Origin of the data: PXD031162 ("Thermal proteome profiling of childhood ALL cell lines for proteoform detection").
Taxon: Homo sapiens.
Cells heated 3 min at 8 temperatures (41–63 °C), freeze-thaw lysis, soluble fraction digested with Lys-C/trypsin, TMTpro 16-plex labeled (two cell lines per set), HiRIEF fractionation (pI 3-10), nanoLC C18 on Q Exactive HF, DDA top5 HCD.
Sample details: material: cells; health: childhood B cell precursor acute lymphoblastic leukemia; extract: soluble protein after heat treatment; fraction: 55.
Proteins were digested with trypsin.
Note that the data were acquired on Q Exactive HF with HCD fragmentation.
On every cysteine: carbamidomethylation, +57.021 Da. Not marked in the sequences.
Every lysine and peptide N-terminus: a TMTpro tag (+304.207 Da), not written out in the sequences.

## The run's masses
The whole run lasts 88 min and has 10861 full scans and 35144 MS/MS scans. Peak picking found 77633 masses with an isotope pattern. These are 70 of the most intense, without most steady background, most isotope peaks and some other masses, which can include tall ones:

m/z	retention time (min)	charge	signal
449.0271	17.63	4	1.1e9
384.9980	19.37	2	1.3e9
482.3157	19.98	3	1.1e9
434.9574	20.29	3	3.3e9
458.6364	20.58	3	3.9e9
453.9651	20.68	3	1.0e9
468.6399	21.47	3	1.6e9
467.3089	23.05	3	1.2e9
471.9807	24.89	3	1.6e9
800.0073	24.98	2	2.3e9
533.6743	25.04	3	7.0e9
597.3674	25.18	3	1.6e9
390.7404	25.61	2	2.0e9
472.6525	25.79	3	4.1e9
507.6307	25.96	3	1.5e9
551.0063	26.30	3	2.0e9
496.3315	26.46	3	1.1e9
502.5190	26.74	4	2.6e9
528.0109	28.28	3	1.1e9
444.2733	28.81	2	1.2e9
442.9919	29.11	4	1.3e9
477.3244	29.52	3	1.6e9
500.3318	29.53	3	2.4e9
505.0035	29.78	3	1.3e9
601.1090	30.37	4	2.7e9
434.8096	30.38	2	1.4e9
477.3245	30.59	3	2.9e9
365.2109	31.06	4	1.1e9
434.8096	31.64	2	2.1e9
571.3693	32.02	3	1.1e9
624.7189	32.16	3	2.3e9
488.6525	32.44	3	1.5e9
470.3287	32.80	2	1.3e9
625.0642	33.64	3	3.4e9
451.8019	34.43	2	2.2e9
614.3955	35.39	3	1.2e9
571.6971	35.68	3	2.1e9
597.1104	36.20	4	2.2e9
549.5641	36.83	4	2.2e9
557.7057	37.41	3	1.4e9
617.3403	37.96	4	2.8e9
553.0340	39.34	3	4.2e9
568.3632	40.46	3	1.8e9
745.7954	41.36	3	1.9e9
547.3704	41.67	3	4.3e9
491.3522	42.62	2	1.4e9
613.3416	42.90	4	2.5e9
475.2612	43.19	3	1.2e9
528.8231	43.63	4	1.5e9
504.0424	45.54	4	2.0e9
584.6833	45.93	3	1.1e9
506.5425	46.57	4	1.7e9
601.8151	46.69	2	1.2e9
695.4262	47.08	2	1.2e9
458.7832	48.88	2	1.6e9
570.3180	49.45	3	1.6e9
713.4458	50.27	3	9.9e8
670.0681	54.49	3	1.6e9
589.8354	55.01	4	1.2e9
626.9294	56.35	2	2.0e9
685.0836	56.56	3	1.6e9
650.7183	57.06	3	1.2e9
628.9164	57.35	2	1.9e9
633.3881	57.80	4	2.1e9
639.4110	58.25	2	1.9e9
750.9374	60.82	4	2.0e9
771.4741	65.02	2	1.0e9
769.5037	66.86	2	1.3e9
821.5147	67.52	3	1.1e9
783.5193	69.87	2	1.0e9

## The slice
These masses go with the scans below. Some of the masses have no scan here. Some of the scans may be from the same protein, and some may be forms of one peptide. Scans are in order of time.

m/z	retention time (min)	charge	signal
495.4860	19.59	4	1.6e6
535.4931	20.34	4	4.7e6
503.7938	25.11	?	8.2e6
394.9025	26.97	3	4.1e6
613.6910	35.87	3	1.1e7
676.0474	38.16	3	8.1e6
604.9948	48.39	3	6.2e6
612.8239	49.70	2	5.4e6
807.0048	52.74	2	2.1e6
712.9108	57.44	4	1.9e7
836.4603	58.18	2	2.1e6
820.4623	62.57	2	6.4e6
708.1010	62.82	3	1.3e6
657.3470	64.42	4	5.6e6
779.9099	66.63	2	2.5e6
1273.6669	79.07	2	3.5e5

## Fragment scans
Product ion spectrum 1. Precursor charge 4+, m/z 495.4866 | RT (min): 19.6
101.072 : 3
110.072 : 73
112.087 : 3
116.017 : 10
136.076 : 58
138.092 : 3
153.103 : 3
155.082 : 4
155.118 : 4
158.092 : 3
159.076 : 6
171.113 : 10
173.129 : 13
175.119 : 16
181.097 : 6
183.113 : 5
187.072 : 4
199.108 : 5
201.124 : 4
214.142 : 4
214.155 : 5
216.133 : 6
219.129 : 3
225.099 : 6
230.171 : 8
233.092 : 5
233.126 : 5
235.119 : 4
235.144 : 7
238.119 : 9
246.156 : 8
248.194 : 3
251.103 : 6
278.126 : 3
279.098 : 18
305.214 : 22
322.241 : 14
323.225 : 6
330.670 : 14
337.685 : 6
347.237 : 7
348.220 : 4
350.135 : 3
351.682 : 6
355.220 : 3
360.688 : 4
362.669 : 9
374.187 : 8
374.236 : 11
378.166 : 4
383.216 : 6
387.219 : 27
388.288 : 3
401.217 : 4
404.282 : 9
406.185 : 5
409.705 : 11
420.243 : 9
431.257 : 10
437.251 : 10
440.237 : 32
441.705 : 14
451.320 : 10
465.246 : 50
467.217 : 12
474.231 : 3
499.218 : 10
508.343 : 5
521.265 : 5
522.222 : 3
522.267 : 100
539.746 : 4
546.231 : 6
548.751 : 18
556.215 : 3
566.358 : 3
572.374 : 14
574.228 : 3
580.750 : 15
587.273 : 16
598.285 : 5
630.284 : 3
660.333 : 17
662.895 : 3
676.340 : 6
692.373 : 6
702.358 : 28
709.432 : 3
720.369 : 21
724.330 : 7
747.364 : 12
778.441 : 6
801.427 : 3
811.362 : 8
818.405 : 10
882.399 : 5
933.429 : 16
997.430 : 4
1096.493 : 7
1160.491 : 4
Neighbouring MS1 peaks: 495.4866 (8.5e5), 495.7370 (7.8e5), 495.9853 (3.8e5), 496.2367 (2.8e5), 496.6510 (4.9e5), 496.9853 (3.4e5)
Peptide matches:
  CGPTVYDASHM[Oxidation]GHAR 0.99
Protein: Cysteine--tRNA ligase, cytoplasmic (CARS1, P49589)
Peak assignments: 175.119: y1; 246.156: y2; 383.216: y3; 440.237: y4; 587.273: y5; 724.330: y6; 362.669: y6++; 811.362: y7; 406.185: y7++; 882.399: y8; 441.705: y8++; 997.430: y9; 499.218: y9++; 1160.491: y10; 580.750: y10++; 630.284: y11++; 465.246: b1; 522.267: b2; 720.369: b4; 158.092: y1-NH3; 660.333: y6-CH4SO; 330.670: y6-CH4SO++; 747.364: y7-CH4SO; 374.187: y7-CH4SO++; 818.405: y8-CH4SO; 409.705: y8-CH4SO++; 933.429: y9-CH4SO; 467.217: y9-CH4SO++; 1096.493: y10-CH4SO; 548.751: y10-CH4SO++; 598.285: y11-CH4SO++; 702.358: b4-H2O; 801.427: b5-H2O; 437.251: a1; 692.373: a4; 155.082: internal GP; 159.076: internal AS; 171.113: internal PT-CO; 173.129: internal TV-CO; 181.097: internal PT-H2O; 183.113: internal TV-H2O; 187.072: internal DA; 199.108: internal PT; 201.124: internal TV; 225.099: internal SH; 251.103: internal YD-CO; 279.098: internal YD; 350.135: internal YDA; 378.166: internal VYD; 110.072: imm(H); 112.087: imm(R-NH3); 136.076: imm(Y); 305.214: cleaved tag

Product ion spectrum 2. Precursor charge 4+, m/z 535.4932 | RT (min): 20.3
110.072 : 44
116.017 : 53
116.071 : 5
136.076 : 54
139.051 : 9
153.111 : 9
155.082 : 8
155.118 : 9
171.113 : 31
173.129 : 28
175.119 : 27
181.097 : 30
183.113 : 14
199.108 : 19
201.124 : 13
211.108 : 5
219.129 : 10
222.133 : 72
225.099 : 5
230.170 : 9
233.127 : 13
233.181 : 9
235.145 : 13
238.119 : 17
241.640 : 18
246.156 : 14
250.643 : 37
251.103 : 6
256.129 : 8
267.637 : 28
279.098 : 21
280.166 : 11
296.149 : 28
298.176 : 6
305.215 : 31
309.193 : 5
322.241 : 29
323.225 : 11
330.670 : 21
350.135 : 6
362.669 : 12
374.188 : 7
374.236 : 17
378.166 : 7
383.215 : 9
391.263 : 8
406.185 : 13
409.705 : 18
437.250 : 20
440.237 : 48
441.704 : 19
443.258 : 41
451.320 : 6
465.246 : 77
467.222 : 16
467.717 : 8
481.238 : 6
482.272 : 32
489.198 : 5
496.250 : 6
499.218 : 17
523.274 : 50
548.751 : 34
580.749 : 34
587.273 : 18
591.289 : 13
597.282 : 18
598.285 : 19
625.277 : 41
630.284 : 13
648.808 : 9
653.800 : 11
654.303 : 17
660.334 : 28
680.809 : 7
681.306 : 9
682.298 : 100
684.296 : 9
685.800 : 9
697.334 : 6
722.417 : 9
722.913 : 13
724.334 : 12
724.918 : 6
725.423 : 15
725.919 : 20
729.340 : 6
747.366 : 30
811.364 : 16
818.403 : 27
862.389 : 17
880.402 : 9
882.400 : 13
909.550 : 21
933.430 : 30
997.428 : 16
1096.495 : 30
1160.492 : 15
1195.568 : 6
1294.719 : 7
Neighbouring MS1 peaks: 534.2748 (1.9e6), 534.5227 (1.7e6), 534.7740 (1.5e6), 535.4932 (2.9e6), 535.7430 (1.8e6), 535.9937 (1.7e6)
Compared with scan 1, this peptide measures about 160.03 Da heavier. Shared peaks include that scan's y7++, y8, y8++, y9, y9++, y10, y10++ and y11++. Moved by the same mass: that scan's b2 to 682.298 (b3 here), b4 to 880.402 (b5 here).
Peptide matches:
  CCGPTVYDASHM[Oxidation]GHAR 0.99
Protein: Cysteine--tRNA ligase, cytoplasmic (CARS1, P49589)
Peak assignments: 175.119: y1; 246.156: y2; 383.215: y3; 440.237: y4; 587.273: y5; 724.334: y6; 362.669: y6++; 811.364: y7; 406.185: y7++; 882.400: y8; 441.704: y8++; 997.428: y9; 499.218: y9++; 1160.492: y10; 580.749: y10++; 630.284: y11++; 680.809: y12++; 729.340: y13++; 465.246: b1; 625.277: b2; 682.298: b3; 880.402: b5; 523.274: y5-CH4SO; 660.334: y6-CH4SO; 330.670: y6-CH4SO++; 747.366: y7-CH4SO; 374.188: y7-CH4SO++; 818.403: y8-CH4SO; 409.705: y8-CH4SO++; 933.430: y9-CH4SO; 467.222: y9-CH4SO++; 1096.495: y10-CH4SO; 548.751: y10-CH4SO++; 1195.568: y11-CH4SO; 598.285: y11-CH4SO++; 648.808: y12-CH4SO++; 697.334: y13-CH4SO++; 862.389: b5-H2O; 437.250: a1; 597.282: a2; 654.303: a3; 238.119: internal GPT-H2O; 256.129: internal GPT; 280.166: internal PTV-H2O; 298.176: internal PTV; 350.135: internal YDA; 378.166: internal VYD; 110.072: imm(H); 136.076: imm(Y); 305.215: cleaved tag; 681.306: y12++ M+1

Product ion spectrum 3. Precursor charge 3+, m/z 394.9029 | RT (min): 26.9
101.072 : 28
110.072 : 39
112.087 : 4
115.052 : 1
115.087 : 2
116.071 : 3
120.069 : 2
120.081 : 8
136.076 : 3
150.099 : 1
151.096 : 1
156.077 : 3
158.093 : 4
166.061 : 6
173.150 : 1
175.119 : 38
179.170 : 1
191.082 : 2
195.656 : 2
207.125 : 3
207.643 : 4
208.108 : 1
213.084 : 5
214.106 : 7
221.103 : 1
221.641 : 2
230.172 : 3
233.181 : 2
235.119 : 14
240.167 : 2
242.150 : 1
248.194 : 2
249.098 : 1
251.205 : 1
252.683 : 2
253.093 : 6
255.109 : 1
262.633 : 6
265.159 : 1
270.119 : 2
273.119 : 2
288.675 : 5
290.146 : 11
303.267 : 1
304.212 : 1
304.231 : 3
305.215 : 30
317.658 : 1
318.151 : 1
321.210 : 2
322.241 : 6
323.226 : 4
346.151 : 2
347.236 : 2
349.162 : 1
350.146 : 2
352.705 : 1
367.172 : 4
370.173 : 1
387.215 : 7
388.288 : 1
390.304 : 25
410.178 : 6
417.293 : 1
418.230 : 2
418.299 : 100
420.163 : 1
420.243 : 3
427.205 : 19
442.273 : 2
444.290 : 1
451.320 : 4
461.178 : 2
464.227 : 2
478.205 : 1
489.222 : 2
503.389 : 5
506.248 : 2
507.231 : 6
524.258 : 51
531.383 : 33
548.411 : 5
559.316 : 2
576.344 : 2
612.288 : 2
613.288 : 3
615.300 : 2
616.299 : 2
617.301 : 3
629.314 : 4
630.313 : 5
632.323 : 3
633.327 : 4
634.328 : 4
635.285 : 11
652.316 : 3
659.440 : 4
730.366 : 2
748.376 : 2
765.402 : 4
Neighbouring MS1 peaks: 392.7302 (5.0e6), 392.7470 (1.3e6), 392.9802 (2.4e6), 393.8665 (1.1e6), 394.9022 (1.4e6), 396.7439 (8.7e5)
Peptide matches:
  LLQPHDR 0.85
  LIQPHDR 0.15
The sequence fits with Ile and with Leu.
Protein: Serine hydroxymethyltransferase, mitochondrial (SHMT2, P34897) (or a close relative)
Peak assignments (first sequence): 175.119: y1; 290.146: y2; 427.205: y3; 214.106: y3++; 524.258: y4; 262.633: y4++; 652.316: y5; 765.402: y6; 418.299: b1; 531.383: b2; 659.440: b3; 158.093: y1-NH3; 273.119: y2-NH3; 410.178: y3-NH3; 506.248: y4-H2O; 507.231: y4-NH3; 635.285: y5-NH3; 317.658: y5-H2O++; 318.151: y5-NH3++; 748.376: y6-NH3; 390.304: a1; 503.389: a2; 207.125: internal PH-CO; 235.119: internal PH; 242.150: internal LQ; 253.093: internal HD; 350.146: internal PHD; 478.205: internal QPHD; 101.072: imm(Q); 110.072: imm(H); 112.087: imm(R-NH3); 305.215: cleaved tag

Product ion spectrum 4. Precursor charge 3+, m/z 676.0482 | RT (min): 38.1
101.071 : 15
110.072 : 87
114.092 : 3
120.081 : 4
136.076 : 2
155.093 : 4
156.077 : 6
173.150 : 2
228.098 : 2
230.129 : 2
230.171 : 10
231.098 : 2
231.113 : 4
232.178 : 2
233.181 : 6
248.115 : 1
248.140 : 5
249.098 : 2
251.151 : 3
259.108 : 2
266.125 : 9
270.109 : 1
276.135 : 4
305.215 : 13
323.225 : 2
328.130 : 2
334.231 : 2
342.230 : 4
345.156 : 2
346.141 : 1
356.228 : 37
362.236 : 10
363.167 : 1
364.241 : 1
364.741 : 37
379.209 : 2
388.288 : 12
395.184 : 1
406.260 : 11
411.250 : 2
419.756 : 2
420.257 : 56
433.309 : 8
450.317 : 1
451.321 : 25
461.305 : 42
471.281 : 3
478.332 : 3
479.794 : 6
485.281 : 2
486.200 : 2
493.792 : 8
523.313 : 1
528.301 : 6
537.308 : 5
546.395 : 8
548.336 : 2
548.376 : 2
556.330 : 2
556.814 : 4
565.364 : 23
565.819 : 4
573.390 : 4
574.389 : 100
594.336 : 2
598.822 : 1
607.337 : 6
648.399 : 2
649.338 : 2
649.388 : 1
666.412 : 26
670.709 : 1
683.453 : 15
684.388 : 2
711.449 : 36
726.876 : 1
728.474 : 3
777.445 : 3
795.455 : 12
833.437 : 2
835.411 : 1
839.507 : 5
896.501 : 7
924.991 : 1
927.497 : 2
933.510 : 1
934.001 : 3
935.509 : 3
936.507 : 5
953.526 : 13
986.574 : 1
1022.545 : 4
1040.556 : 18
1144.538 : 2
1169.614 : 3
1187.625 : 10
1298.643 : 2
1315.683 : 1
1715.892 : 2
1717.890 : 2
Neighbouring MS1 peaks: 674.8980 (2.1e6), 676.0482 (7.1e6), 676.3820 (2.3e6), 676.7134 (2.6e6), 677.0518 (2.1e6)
Peptide matches:
  GVLHQFSGTETNK 0.99
Protein: Adenylate kinase 4, mitochondrial (AK4, P27144)
Peak assignments: 451.321: y1; 565.364: y2; 666.412: y3; 795.455: y4; 896.501: y5; 953.526: y6; 1040.556: y7; 1187.625: y8; 1315.683: y9; 726.876: y10++; 362.236: b1; 461.305: b2; 574.389: b3; 711.449: b4; 356.228: b4++; 839.507: b5; 420.257: b5++; 986.574: b6; 493.792: b6++; 537.308: b7++; 565.819: b8++; 548.336: y2-NH3; 648.399: y3-H2O; 649.388: y3-NH3; 777.445: y4-H2O; 935.509: y6-H2O; 1022.545: y7-H2O; 1169.614: y8-H2O; 649.338: y9-H2O++; 411.250: b5-H2O++; 485.281: b6-NH3++; 528.301: b7-H2O++; 556.814: b8-H2O++; 607.337: b9-H2O++; 433.309: a2; 546.395: a3; 683.453: a4; 231.098: internal TE; 248.140: internal QF-CO; 251.151: internal LH; 266.125: internal HQ; 276.135: internal QF; 345.156: internal QFS-H2O; 363.167: internal QFS; 379.209: internal LHQ; 101.071: imm(Q); 110.072: imm(H); 120.081: imm(F); 305.215: cleaved tag

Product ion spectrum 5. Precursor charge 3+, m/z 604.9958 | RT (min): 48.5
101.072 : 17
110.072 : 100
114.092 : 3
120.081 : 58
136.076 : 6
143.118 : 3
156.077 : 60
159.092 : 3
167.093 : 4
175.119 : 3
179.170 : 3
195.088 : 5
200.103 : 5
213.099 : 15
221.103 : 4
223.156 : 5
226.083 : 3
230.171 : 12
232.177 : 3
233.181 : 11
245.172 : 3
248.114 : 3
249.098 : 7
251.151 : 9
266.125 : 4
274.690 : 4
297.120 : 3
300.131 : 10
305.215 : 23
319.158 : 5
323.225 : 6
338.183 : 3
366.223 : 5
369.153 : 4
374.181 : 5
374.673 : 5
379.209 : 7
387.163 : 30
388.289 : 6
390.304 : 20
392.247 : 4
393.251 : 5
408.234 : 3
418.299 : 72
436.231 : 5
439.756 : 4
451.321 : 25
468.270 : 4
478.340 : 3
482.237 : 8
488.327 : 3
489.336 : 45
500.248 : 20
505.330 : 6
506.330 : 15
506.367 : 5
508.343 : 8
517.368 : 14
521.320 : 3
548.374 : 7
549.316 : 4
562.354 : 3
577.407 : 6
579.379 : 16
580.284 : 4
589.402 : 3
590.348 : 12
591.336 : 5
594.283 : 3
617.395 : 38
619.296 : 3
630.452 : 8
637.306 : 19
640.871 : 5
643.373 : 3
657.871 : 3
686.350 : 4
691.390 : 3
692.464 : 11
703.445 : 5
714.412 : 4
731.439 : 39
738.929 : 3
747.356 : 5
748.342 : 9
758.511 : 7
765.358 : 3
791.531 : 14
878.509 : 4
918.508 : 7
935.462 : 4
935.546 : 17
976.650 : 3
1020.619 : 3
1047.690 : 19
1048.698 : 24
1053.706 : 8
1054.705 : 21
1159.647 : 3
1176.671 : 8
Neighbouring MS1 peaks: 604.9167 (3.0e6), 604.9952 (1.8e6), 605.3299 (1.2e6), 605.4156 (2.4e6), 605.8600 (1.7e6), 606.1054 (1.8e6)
Peptide matches:
  IAQNFGLQHLSSGH 0.99
Protein: Adenylate kinase 4, mitochondrial (AK4, P27144)
Peak assignments: 156.077: y1; 213.099: y2; 300.131: y3; 387.163: y4; 500.248: y5; 637.306: y6; 319.158: y6++; 765.358: y7; 935.462: y9; 418.299: b1; 489.336: b2; 617.395: b3; 731.439: b4; 878.509: b5; 1176.671: b8; 195.088: y2-H2O; 369.153: y4-H2O; 482.237: y5-H2O; 619.296: y6-H2O; 747.356: y7-H2O; 748.342: y7-NH3; 374.181: y7-H2O++; 374.673: y7-NH3++; 714.412: b4-NH3; 918.508: b6-NH3; 1159.647: b8-NH3; 390.304: a1; 589.402: a3; 703.445: a4; 200.103: internal AQ; 223.156: internal HL-CO; 251.151: internal HL; 266.125: internal QH; 338.183: internal HLS; 379.209: internal LQH; 436.231: internal GLQH; 101.072: imm(Q); 110.072: imm(H); 120.081: imm(F); 305.215: cleaved tag

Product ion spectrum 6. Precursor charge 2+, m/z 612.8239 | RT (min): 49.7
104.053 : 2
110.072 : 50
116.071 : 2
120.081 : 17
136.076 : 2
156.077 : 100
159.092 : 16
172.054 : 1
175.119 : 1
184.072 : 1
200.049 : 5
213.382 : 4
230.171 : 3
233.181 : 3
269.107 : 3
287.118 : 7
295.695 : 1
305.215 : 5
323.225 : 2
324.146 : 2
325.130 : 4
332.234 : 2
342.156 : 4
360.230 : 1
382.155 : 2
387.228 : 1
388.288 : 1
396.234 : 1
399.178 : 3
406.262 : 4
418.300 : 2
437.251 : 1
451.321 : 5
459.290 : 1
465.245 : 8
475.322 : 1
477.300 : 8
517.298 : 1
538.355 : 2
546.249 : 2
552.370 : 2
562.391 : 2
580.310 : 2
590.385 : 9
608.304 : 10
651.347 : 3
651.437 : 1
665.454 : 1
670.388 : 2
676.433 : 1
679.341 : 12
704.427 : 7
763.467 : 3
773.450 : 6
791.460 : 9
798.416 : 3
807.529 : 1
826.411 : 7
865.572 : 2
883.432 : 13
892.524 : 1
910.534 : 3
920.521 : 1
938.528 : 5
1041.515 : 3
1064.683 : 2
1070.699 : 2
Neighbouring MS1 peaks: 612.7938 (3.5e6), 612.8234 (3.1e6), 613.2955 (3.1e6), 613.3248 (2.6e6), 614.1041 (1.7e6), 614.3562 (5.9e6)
Peptide matches:
  TALNSFMH 0.99
Protein: Ribosome quality control complex subunit NEMF (NEMF, O60524)
Peak assignments: 156.077: y1; 287.118: y2; 406.262: b1; 477.300: b2; 590.385: b3; 704.427: b4; 791.460: b5; 938.528: b6; 269.107: y2-H2O; 459.290: b2-H2O; 773.450: b5-H2O; 920.521: b6-H2O; 562.391: a3; 676.433: a4; 763.467: a5; 910.534: a6; 104.053: imm(M); 110.072: imm(H); 120.081: imm(F); 305.215: cleaved tag

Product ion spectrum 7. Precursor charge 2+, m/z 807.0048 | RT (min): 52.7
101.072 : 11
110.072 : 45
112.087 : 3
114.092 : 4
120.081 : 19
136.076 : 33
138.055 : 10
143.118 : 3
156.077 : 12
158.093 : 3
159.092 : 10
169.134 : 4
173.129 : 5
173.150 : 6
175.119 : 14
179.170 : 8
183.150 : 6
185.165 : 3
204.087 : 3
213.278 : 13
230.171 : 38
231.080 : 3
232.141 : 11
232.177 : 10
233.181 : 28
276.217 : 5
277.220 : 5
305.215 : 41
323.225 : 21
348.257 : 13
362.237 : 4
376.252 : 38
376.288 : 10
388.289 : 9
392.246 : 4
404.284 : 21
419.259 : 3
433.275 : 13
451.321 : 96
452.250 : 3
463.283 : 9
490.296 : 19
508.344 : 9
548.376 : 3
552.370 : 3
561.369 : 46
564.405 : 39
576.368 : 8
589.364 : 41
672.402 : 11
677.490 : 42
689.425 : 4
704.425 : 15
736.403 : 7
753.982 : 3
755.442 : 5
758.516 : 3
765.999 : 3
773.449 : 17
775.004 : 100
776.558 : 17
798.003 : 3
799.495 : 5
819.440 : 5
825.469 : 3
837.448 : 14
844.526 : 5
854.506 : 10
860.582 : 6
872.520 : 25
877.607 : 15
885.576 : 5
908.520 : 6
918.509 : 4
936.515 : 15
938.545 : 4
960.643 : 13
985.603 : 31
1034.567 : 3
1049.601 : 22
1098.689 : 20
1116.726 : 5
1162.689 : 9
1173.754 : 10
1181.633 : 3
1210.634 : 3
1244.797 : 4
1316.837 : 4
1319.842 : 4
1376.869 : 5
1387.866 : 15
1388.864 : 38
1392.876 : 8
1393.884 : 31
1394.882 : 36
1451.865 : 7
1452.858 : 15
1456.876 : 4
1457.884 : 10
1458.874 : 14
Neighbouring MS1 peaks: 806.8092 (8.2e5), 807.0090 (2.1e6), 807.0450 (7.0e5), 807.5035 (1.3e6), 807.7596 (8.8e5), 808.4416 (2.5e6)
Peptide matches:
  AGGVM[Oxidation]TVLIK 0.99
Protein: Heat shock cognate 71 kDa protein (HSPA8, P11142)
Peak assignments: 451.321: y1; 564.405: y2; 677.490: y3; 776.558: y4; 877.607: y5; 376.252: b1; 433.275: b2; 490.296: b3; 589.364: b4; 736.403: b5; 837.448: b6; 936.515: b7; 1049.601: b8; 1162.689: b9; 860.582: y5-NH3; 960.643: y6-CH4SO; 1116.726: y8-CH4SO; 1173.754: y9-CH4SO; 672.402: b5-CH4SO; 773.449: b6-CH4SO; 819.440: b6-H2O; 872.520: b7-CH4SO; 918.509: b7-H2O; 985.603: b8-CH4SO; 1098.689: b9-CH4SO; 348.257: a1; 561.369: a4; 908.520: a7; 775.004: p-CH4SO++; 798.003: p-H2O++; 305.215: cleaved tag

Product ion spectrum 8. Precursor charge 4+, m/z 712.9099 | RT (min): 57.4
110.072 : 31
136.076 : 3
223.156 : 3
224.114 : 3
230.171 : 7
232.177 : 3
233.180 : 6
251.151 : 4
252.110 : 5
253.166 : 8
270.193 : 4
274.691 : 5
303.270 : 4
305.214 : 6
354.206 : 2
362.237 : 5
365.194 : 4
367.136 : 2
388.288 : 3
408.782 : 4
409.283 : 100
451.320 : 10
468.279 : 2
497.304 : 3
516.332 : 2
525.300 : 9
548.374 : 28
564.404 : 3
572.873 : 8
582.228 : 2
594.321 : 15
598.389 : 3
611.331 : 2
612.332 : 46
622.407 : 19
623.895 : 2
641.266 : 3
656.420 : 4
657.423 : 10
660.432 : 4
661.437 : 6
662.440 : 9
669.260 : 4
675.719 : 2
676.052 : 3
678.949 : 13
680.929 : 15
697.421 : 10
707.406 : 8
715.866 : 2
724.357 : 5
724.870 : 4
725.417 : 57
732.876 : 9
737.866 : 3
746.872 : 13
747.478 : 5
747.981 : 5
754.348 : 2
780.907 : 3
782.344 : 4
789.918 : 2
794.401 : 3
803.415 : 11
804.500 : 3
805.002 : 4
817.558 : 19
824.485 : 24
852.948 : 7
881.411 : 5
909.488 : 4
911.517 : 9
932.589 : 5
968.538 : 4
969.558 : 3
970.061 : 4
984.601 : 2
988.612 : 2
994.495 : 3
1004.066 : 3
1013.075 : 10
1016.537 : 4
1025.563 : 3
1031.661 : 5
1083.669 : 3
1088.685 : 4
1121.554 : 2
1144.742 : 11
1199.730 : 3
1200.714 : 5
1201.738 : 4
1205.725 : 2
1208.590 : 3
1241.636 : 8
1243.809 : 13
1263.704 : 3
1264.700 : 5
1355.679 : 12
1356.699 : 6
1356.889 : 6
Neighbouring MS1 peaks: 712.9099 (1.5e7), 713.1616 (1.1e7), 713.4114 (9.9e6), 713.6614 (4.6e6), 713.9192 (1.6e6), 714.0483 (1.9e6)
Peptide matches:
  GYSLVSGGTDNHLVLVDLRPK 0.99
Protein: Serine hydroxymethyltransferase, mitochondrial (SHMT2, P34897)
Peak assignments: 451.320: y1; 548.374: y2; 274.691: y2++; 817.558: y4; 409.283: y4++; 932.589: y5; 1031.661: y6; 516.332: y6++; 1144.742: y7; 572.873: y7++; 1243.809: y8; 622.407: y8++; 1356.889: y9; 678.949: y9++; 747.478: y10++; 804.500: y11++; 969.558: y15++; 1013.075: y16++; 675.719: y16+++; 362.237: b1; 525.300: b2; 612.332: b3; 725.417: b4; 824.485: b5; 911.517: b6; 968.538: b7; 1025.563: b8; 1241.636: b10; 1355.679: b11; 746.872: b12++; 803.415: b13++; 852.948: b14++; 909.488: b15++; 1016.537: b17++; 1004.066: y16-H2O++; 594.321: b3-H2O; 707.406: b4-H2O; 737.866: b12-H2O++; 497.304: a2; 697.421: a4; 223.156: internal HL-CO; 224.114: internal NH-CO; 251.151: internal HL; 252.110: internal NH; 270.193: internal LR; 365.194: internal NHL; 367.136: internal DNH; 110.072: imm(H); 136.076: imm(Y); 305.214: cleaved tag; 676.052: y16+++ M+1; 747.981: y10++ M+1; 805.002: y11++ M+1; 970.061: y15++ M+1

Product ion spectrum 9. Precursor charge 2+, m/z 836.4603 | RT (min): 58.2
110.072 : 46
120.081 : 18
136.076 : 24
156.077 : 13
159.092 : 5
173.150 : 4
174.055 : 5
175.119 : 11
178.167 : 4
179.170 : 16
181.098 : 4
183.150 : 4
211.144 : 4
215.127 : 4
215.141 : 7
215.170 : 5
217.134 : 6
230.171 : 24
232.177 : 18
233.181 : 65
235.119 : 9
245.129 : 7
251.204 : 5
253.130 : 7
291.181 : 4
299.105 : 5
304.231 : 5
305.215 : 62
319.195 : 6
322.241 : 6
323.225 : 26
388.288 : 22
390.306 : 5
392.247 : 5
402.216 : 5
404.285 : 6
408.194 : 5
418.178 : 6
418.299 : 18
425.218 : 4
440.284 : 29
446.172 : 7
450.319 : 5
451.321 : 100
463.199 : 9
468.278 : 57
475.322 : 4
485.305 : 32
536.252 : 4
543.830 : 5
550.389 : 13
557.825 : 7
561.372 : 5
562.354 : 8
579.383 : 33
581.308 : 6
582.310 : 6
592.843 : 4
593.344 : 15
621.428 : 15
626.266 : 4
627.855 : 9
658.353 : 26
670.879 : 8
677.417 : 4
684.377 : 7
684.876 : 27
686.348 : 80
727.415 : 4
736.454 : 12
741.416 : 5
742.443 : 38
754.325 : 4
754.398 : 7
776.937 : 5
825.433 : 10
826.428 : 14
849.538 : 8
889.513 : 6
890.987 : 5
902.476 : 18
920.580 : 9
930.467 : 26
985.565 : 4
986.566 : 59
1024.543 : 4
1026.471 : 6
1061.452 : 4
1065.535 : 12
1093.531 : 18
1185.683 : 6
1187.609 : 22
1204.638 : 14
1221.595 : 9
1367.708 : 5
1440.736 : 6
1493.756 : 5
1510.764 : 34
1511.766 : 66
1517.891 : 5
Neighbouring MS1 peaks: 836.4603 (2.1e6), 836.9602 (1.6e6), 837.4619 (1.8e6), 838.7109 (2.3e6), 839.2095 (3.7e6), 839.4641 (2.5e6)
Peptide matches:
  YW[Dioxidation]PFYQK 0.90
Protein: Glycine amidinotransferase, mitochondrial (GATM, P50440)
Peak assignments: 451.321: y1; 579.383: y2; 742.443: y3; 889.513: y4; 986.566: y5; 1204.638: y6; 468.278: b1; 686.348: b2; 930.467: b4; 1093.531: b5; 1221.595: b6; 561.372: y2-H2O; 562.354: y2-NH3; 1187.609: y6-NH3; 440.284: a1; 658.353: a2; 902.476: a4; 1065.535: a5; 408.194: internal PFY; 463.199: internal W[Dioxidation]PF; 536.252: internal PFYQ; 626.266: internal W[Dioxidation]PFY; 120.081: imm(F); 136.076: imm(Y); 159.092: imm(W); 305.215: cleaved tag

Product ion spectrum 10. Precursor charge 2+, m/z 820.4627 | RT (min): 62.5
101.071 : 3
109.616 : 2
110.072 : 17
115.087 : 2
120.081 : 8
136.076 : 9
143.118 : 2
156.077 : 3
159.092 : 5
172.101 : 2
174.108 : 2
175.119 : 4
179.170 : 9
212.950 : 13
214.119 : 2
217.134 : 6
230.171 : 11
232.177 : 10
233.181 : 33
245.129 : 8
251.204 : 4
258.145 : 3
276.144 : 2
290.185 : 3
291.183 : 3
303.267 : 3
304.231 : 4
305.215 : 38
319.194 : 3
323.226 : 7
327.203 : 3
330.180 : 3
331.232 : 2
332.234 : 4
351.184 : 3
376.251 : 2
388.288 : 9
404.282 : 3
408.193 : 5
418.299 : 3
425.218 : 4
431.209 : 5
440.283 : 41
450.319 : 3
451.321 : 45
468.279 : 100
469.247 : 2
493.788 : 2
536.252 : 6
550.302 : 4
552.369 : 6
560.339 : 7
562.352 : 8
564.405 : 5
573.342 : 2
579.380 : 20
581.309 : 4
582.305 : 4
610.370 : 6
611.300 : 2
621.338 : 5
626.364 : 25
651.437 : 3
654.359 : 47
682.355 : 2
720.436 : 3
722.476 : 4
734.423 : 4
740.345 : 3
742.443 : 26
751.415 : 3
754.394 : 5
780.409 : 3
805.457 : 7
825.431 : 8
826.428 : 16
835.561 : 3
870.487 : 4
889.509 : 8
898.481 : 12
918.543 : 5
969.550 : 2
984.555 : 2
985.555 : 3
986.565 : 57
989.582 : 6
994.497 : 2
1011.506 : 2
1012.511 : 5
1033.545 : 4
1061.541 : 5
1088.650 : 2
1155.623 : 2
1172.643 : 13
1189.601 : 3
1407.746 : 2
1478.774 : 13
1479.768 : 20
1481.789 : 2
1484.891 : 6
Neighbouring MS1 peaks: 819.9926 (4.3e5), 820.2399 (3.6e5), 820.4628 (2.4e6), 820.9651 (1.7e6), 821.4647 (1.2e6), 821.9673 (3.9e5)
Relative to scan 9, the neutral mass is about 32.00 Da lighter. The peaks in common include scan 9's b1, y1, y2, y3, y4 and y5. Moved by the same mass: that scan's b2 to 654.359, b4 to 898.481, b5 to 1061.541, b6 to 1189.601, y6 to 1172.643.
Peptide matches:
  YWPFYQK 0.99
Protein: Glycine amidinotransferase, mitochondrial (GATM, P50440)
Peak assignments: 451.321: y1; 579.380: y2; 742.443: y3; 889.509: y4; 986.565: y5; 493.788: y5++; 1172.643: y6; 468.279: b1; 654.359: b2; 751.415: b3; 898.481: b4; 1061.541: b5; 1189.601: b6; 562.352: y2-NH3; 1155.623: y6-NH3; 440.283: a1; 626.364: a2; 870.487: a4; 1033.545: a5; 217.134: internal PF-CO; 245.129: internal PF; 408.193: internal PFY; 431.209: internal WPF; 536.252: internal PFYQ; 101.071: imm(Q); 120.081: imm(F); 136.076: imm(Y); 159.092: imm(W); 305.215: cleaved tag

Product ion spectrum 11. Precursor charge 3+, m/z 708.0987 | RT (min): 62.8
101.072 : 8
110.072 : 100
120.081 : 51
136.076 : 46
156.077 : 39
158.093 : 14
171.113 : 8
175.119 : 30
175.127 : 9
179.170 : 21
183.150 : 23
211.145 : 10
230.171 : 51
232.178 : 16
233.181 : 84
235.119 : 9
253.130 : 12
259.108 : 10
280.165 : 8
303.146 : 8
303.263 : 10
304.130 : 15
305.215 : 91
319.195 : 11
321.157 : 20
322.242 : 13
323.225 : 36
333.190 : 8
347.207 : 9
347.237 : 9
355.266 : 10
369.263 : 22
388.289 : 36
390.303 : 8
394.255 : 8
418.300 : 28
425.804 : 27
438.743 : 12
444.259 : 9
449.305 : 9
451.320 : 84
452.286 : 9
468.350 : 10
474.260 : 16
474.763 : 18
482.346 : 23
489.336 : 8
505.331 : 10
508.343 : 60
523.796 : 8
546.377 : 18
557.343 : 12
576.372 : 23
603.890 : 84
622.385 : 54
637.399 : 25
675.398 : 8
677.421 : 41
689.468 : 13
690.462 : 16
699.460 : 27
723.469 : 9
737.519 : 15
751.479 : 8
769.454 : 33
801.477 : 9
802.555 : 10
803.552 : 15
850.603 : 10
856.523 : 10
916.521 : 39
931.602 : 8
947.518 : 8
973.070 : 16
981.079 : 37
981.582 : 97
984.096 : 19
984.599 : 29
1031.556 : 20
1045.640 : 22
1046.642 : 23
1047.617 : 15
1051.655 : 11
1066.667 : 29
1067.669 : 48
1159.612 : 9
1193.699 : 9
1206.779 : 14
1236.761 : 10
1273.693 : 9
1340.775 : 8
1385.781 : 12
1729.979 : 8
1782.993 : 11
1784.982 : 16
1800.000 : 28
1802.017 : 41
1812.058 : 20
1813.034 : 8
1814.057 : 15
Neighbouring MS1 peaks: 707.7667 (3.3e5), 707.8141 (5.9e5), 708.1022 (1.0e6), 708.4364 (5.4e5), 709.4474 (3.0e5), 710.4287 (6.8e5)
Peptide matches:
  KLLQDFFNGK 0.99
Protein: Heat shock cognate 71 kDa protein (HSPA8, P11142) (or a close relative)
Peak assignments: 451.320: y1; 508.343: y2; 622.385: y3; 769.454: y4; 916.521: y5; 1031.556: y6; 1159.612: y7; 1385.781: y9; 737.519: b1; 369.263: b1++; 850.603: b2; 425.804: b2++; 482.346: b3++; 546.377: b4++; 1206.779: b5; 603.890: b5++; 677.421: b6++; 101.072: imm(Q); 120.081: imm(F); 305.215: cleaved tag

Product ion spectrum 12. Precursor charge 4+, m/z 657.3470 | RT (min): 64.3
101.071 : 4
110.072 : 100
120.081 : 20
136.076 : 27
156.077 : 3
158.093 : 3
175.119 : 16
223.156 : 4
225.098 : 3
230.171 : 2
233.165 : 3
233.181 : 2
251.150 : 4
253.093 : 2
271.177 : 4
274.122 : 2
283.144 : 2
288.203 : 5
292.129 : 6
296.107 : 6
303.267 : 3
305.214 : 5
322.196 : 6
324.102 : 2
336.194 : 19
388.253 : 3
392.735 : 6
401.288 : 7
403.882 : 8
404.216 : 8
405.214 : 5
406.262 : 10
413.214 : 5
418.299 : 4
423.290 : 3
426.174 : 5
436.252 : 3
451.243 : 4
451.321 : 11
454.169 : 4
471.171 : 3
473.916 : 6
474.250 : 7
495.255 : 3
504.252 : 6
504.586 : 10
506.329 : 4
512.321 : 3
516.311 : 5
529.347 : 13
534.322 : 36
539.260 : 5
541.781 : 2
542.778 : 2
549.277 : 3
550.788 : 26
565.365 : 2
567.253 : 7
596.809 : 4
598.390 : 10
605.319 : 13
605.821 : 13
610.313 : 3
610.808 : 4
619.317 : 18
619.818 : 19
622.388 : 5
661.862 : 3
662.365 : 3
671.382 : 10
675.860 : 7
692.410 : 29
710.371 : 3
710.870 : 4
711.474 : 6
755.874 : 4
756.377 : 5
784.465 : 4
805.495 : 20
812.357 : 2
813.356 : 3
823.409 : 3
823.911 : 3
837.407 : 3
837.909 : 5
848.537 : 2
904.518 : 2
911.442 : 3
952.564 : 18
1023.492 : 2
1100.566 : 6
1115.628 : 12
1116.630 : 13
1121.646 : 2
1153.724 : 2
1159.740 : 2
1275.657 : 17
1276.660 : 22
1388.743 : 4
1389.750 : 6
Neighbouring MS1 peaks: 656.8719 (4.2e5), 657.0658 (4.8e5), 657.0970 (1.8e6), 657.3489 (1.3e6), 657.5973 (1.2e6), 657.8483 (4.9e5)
Peptide matches:
  TQHLSNDHICYFLYQILR with an M+1 precursor 0.99
Protein: Mitogen-activated protein kinase 1 (MAPK1, P28482)
Peak assignments: 175.119: y1; 288.203: y2; 401.288: y3; 529.347: y4; 692.410: y5; 805.495: y6; 952.564: y7; 1115.628: y8; 1275.657: y9; 1388.743: y10; 406.262: b1; 534.322: b2; 671.382: b3; 336.194: b3++; 784.465: b4; 392.735: b4++; 436.252: b5++; 1100.566: b7; 550.788: b7++; 619.317: b8++; 413.214: b8+++; 675.860: b9++; 755.874: b10++; 504.252: b10+++; 837.407: b11++; 158.093: y1-NH3; 271.177: y2-NH3; 512.321: y4-NH3; 516.311: b2-H2O; 541.781: b7-H2O++; 610.313: b8-H2O++; 610.808: b8-NH3++; 506.329: a2; 223.156: internal HL-CO; 225.098: internal DH-CO; 251.150: internal HL; 253.093: internal DH; 274.122: internal IC; 292.129: internal YQ; 296.107: internal CY-CO; 324.102: internal CY; 405.214: internal LYQ; 454.169: internal SNDH; 471.171: internal CYF; 101.071: imm(Q); 110.072: imm(H); 120.081: imm(F); 136.076: imm(Y); 305.214: cleaved tag; 504.586: b10+++ M+1; 619.818: b8++ M+1; 756.377: b10++ M+1; 837.909: b11++ M+1; 1116.630: y8 M+1; 1276.660: y9 M+1; 1389.750: y10 M+1

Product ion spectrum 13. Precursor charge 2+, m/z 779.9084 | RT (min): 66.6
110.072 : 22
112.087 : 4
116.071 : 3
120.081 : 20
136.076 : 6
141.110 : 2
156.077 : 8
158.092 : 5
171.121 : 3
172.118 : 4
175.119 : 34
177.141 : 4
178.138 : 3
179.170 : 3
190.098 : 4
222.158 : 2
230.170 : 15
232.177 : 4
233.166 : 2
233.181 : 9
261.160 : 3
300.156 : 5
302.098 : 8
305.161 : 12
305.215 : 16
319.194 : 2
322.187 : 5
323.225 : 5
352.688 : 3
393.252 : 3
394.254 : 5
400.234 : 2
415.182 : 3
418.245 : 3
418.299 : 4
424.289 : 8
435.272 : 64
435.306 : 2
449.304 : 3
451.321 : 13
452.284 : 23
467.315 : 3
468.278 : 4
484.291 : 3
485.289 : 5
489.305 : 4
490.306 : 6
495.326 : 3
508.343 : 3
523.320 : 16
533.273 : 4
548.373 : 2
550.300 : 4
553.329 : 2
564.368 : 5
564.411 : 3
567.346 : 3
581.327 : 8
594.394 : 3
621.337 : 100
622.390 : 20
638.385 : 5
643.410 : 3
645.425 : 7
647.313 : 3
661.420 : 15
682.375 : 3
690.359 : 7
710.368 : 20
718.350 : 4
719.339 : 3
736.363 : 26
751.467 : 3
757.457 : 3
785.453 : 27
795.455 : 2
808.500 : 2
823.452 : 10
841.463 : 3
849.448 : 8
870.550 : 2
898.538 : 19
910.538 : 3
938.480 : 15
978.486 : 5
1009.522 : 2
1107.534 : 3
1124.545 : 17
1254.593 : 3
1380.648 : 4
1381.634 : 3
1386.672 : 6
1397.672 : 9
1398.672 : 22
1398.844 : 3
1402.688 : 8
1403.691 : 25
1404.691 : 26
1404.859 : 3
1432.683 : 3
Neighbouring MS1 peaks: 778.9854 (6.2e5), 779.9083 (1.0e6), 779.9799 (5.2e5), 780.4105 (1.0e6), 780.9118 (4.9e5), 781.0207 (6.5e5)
Peptide matches:
  FEELN[Deamidated]ADLFR 0.99
Protein: Heat shock cognate 71 kDa protein (HSPA8, P11142) (or a close relative)
Peak assignments: 175.119: y1; 322.187: y2; 435.272: y3; 550.300: y4; 621.337: y5; 736.363: y6; 849.448: y7; 978.486: y8; 1107.534: y9; 452.284: b1; 581.327: b2; 710.368: b3; 823.452: b4; 938.480: b5; 1009.522: b6; 1124.545: b7; 158.092: y1-NH3; 305.161: y2-NH3; 418.245: y3-NH3; 533.273: y4-NH3; 718.350: y6-H2O; 719.339: y6-NH3; 424.289: a1; 553.329: a2; 682.375: a3; 795.455: a4; 233.166: internal LF-CO; 261.160: internal LF; 300.156: internal LN[Deamidated]A; 302.098: internal N[Deamidated]AD; 415.182: internal LN[Deamidated]AD; 112.087: imm(R-NH3); 120.081: imm(F); 305.215: cleaved tag

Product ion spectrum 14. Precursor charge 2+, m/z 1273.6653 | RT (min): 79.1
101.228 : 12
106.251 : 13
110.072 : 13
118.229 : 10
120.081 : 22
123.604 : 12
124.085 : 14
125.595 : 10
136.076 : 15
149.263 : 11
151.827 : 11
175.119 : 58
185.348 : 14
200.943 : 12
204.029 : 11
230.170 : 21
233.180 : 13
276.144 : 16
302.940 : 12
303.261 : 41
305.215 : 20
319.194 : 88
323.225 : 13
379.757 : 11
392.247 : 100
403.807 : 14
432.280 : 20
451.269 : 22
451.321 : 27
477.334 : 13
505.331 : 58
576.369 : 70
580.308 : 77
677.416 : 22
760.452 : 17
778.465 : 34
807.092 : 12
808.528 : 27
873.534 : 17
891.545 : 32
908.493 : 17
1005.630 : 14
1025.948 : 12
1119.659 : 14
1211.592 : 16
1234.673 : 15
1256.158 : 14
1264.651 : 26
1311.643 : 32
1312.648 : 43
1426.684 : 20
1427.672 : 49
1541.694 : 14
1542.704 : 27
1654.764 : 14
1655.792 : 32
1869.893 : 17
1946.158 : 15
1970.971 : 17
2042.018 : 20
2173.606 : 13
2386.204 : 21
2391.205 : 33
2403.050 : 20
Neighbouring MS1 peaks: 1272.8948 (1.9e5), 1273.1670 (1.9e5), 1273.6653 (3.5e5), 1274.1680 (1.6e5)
Peptide matches:
  SIATTLIDDTSSEVLDELYR with an M+1 precursor 0.99
Protein: Tumor necrosis factor alpha-induced protein 8 (TNFAIP8, O95379)
Peak assignments: 175.119: y1; 451.269: y3; 580.308: y4; 1311.643: y11; 1426.684: y12; 1541.694: y13; 1654.764: y14; 392.247: b1; 505.331: b2; 576.369: b3; 677.416: b4; 778.465: b5; 891.545: b6; 1119.659: b8; 1234.673: b9; 760.452: b5-H2O; 873.534: b6-H2O; 477.334: a2; 1264.651: p-NH3++; 136.076: imm(Y); 305.215: cleaved tag; 1312.648: y11 M+1; 1542.704: y13 M+1

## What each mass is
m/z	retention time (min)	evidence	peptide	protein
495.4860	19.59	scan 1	CGPTVYDASHM[Oxidation]GHAR	CARS1
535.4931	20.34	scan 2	CCGPTVYDASHM[Oxidation]GHAR	CARS1
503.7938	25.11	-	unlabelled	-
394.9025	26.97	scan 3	LLQPHDR	SHMT2 (or a close relative)
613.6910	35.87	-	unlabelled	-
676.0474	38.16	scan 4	GVLHQFSGTETNK	AK4
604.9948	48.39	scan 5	IAQNFGLQHLSSGH	AK4
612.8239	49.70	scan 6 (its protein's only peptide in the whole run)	TALNSFMH	NEMF (rests on one peptide)
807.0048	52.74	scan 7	AGGVM[Oxidation]TVLIK	HSPA8
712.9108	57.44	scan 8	GYSLVSGGTDNHLVLVDLRPK	SHMT2
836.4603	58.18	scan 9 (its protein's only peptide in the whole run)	YW[Dioxidation]PFYQK	GATM (rests on one peptide)
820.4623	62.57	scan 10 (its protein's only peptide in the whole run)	YWPFYQK	GATM (rests on one peptide)
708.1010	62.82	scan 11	KLLQDFFNGK	HSPA8 (or a close relative)
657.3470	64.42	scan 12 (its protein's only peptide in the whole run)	TQHLSNDHICYFLYQILR with an M+1 precursor	MAPK1 (rests on one peptide)
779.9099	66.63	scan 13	FEELN[Deamidated]ADLFR	HSPA8 (or a close relative)
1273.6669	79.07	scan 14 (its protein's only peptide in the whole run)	SIATTLIDDTSSEVLDELYR with an M+1 precursor	TNFAIP8 (rests on one peptide)

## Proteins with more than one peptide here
- Scans 1 and 2: 2 peptides of Cysteine--tRNA ligase, cytoplasmic (CARS1, P49589). These scans cover residues 54-69 of its 748 residues.
- Scans 3 and 8: 2 peptides of Serine hydroxymethyltransferase, mitochondrial (SHMT2, P34897). These scans cover residues 154-160 and 369-389 of its 504 residues. 1 of the peptides could also come from a close relative.
- Scans 4 and 5: 2 peptides of Adenylate kinase 4, mitochondrial (AK4, P27144). These scans cover residues 25-38 and 189-201 of its 223 residues.
- Scans 7, 11 and 13: 3 peptides of Heat shock cognate 71 kDa protein (HSPA8, P11142). These scans cover residues 302-311, 348-357 and 406-415 of its 646 residues. 2 of the peptides could also come from a close relative.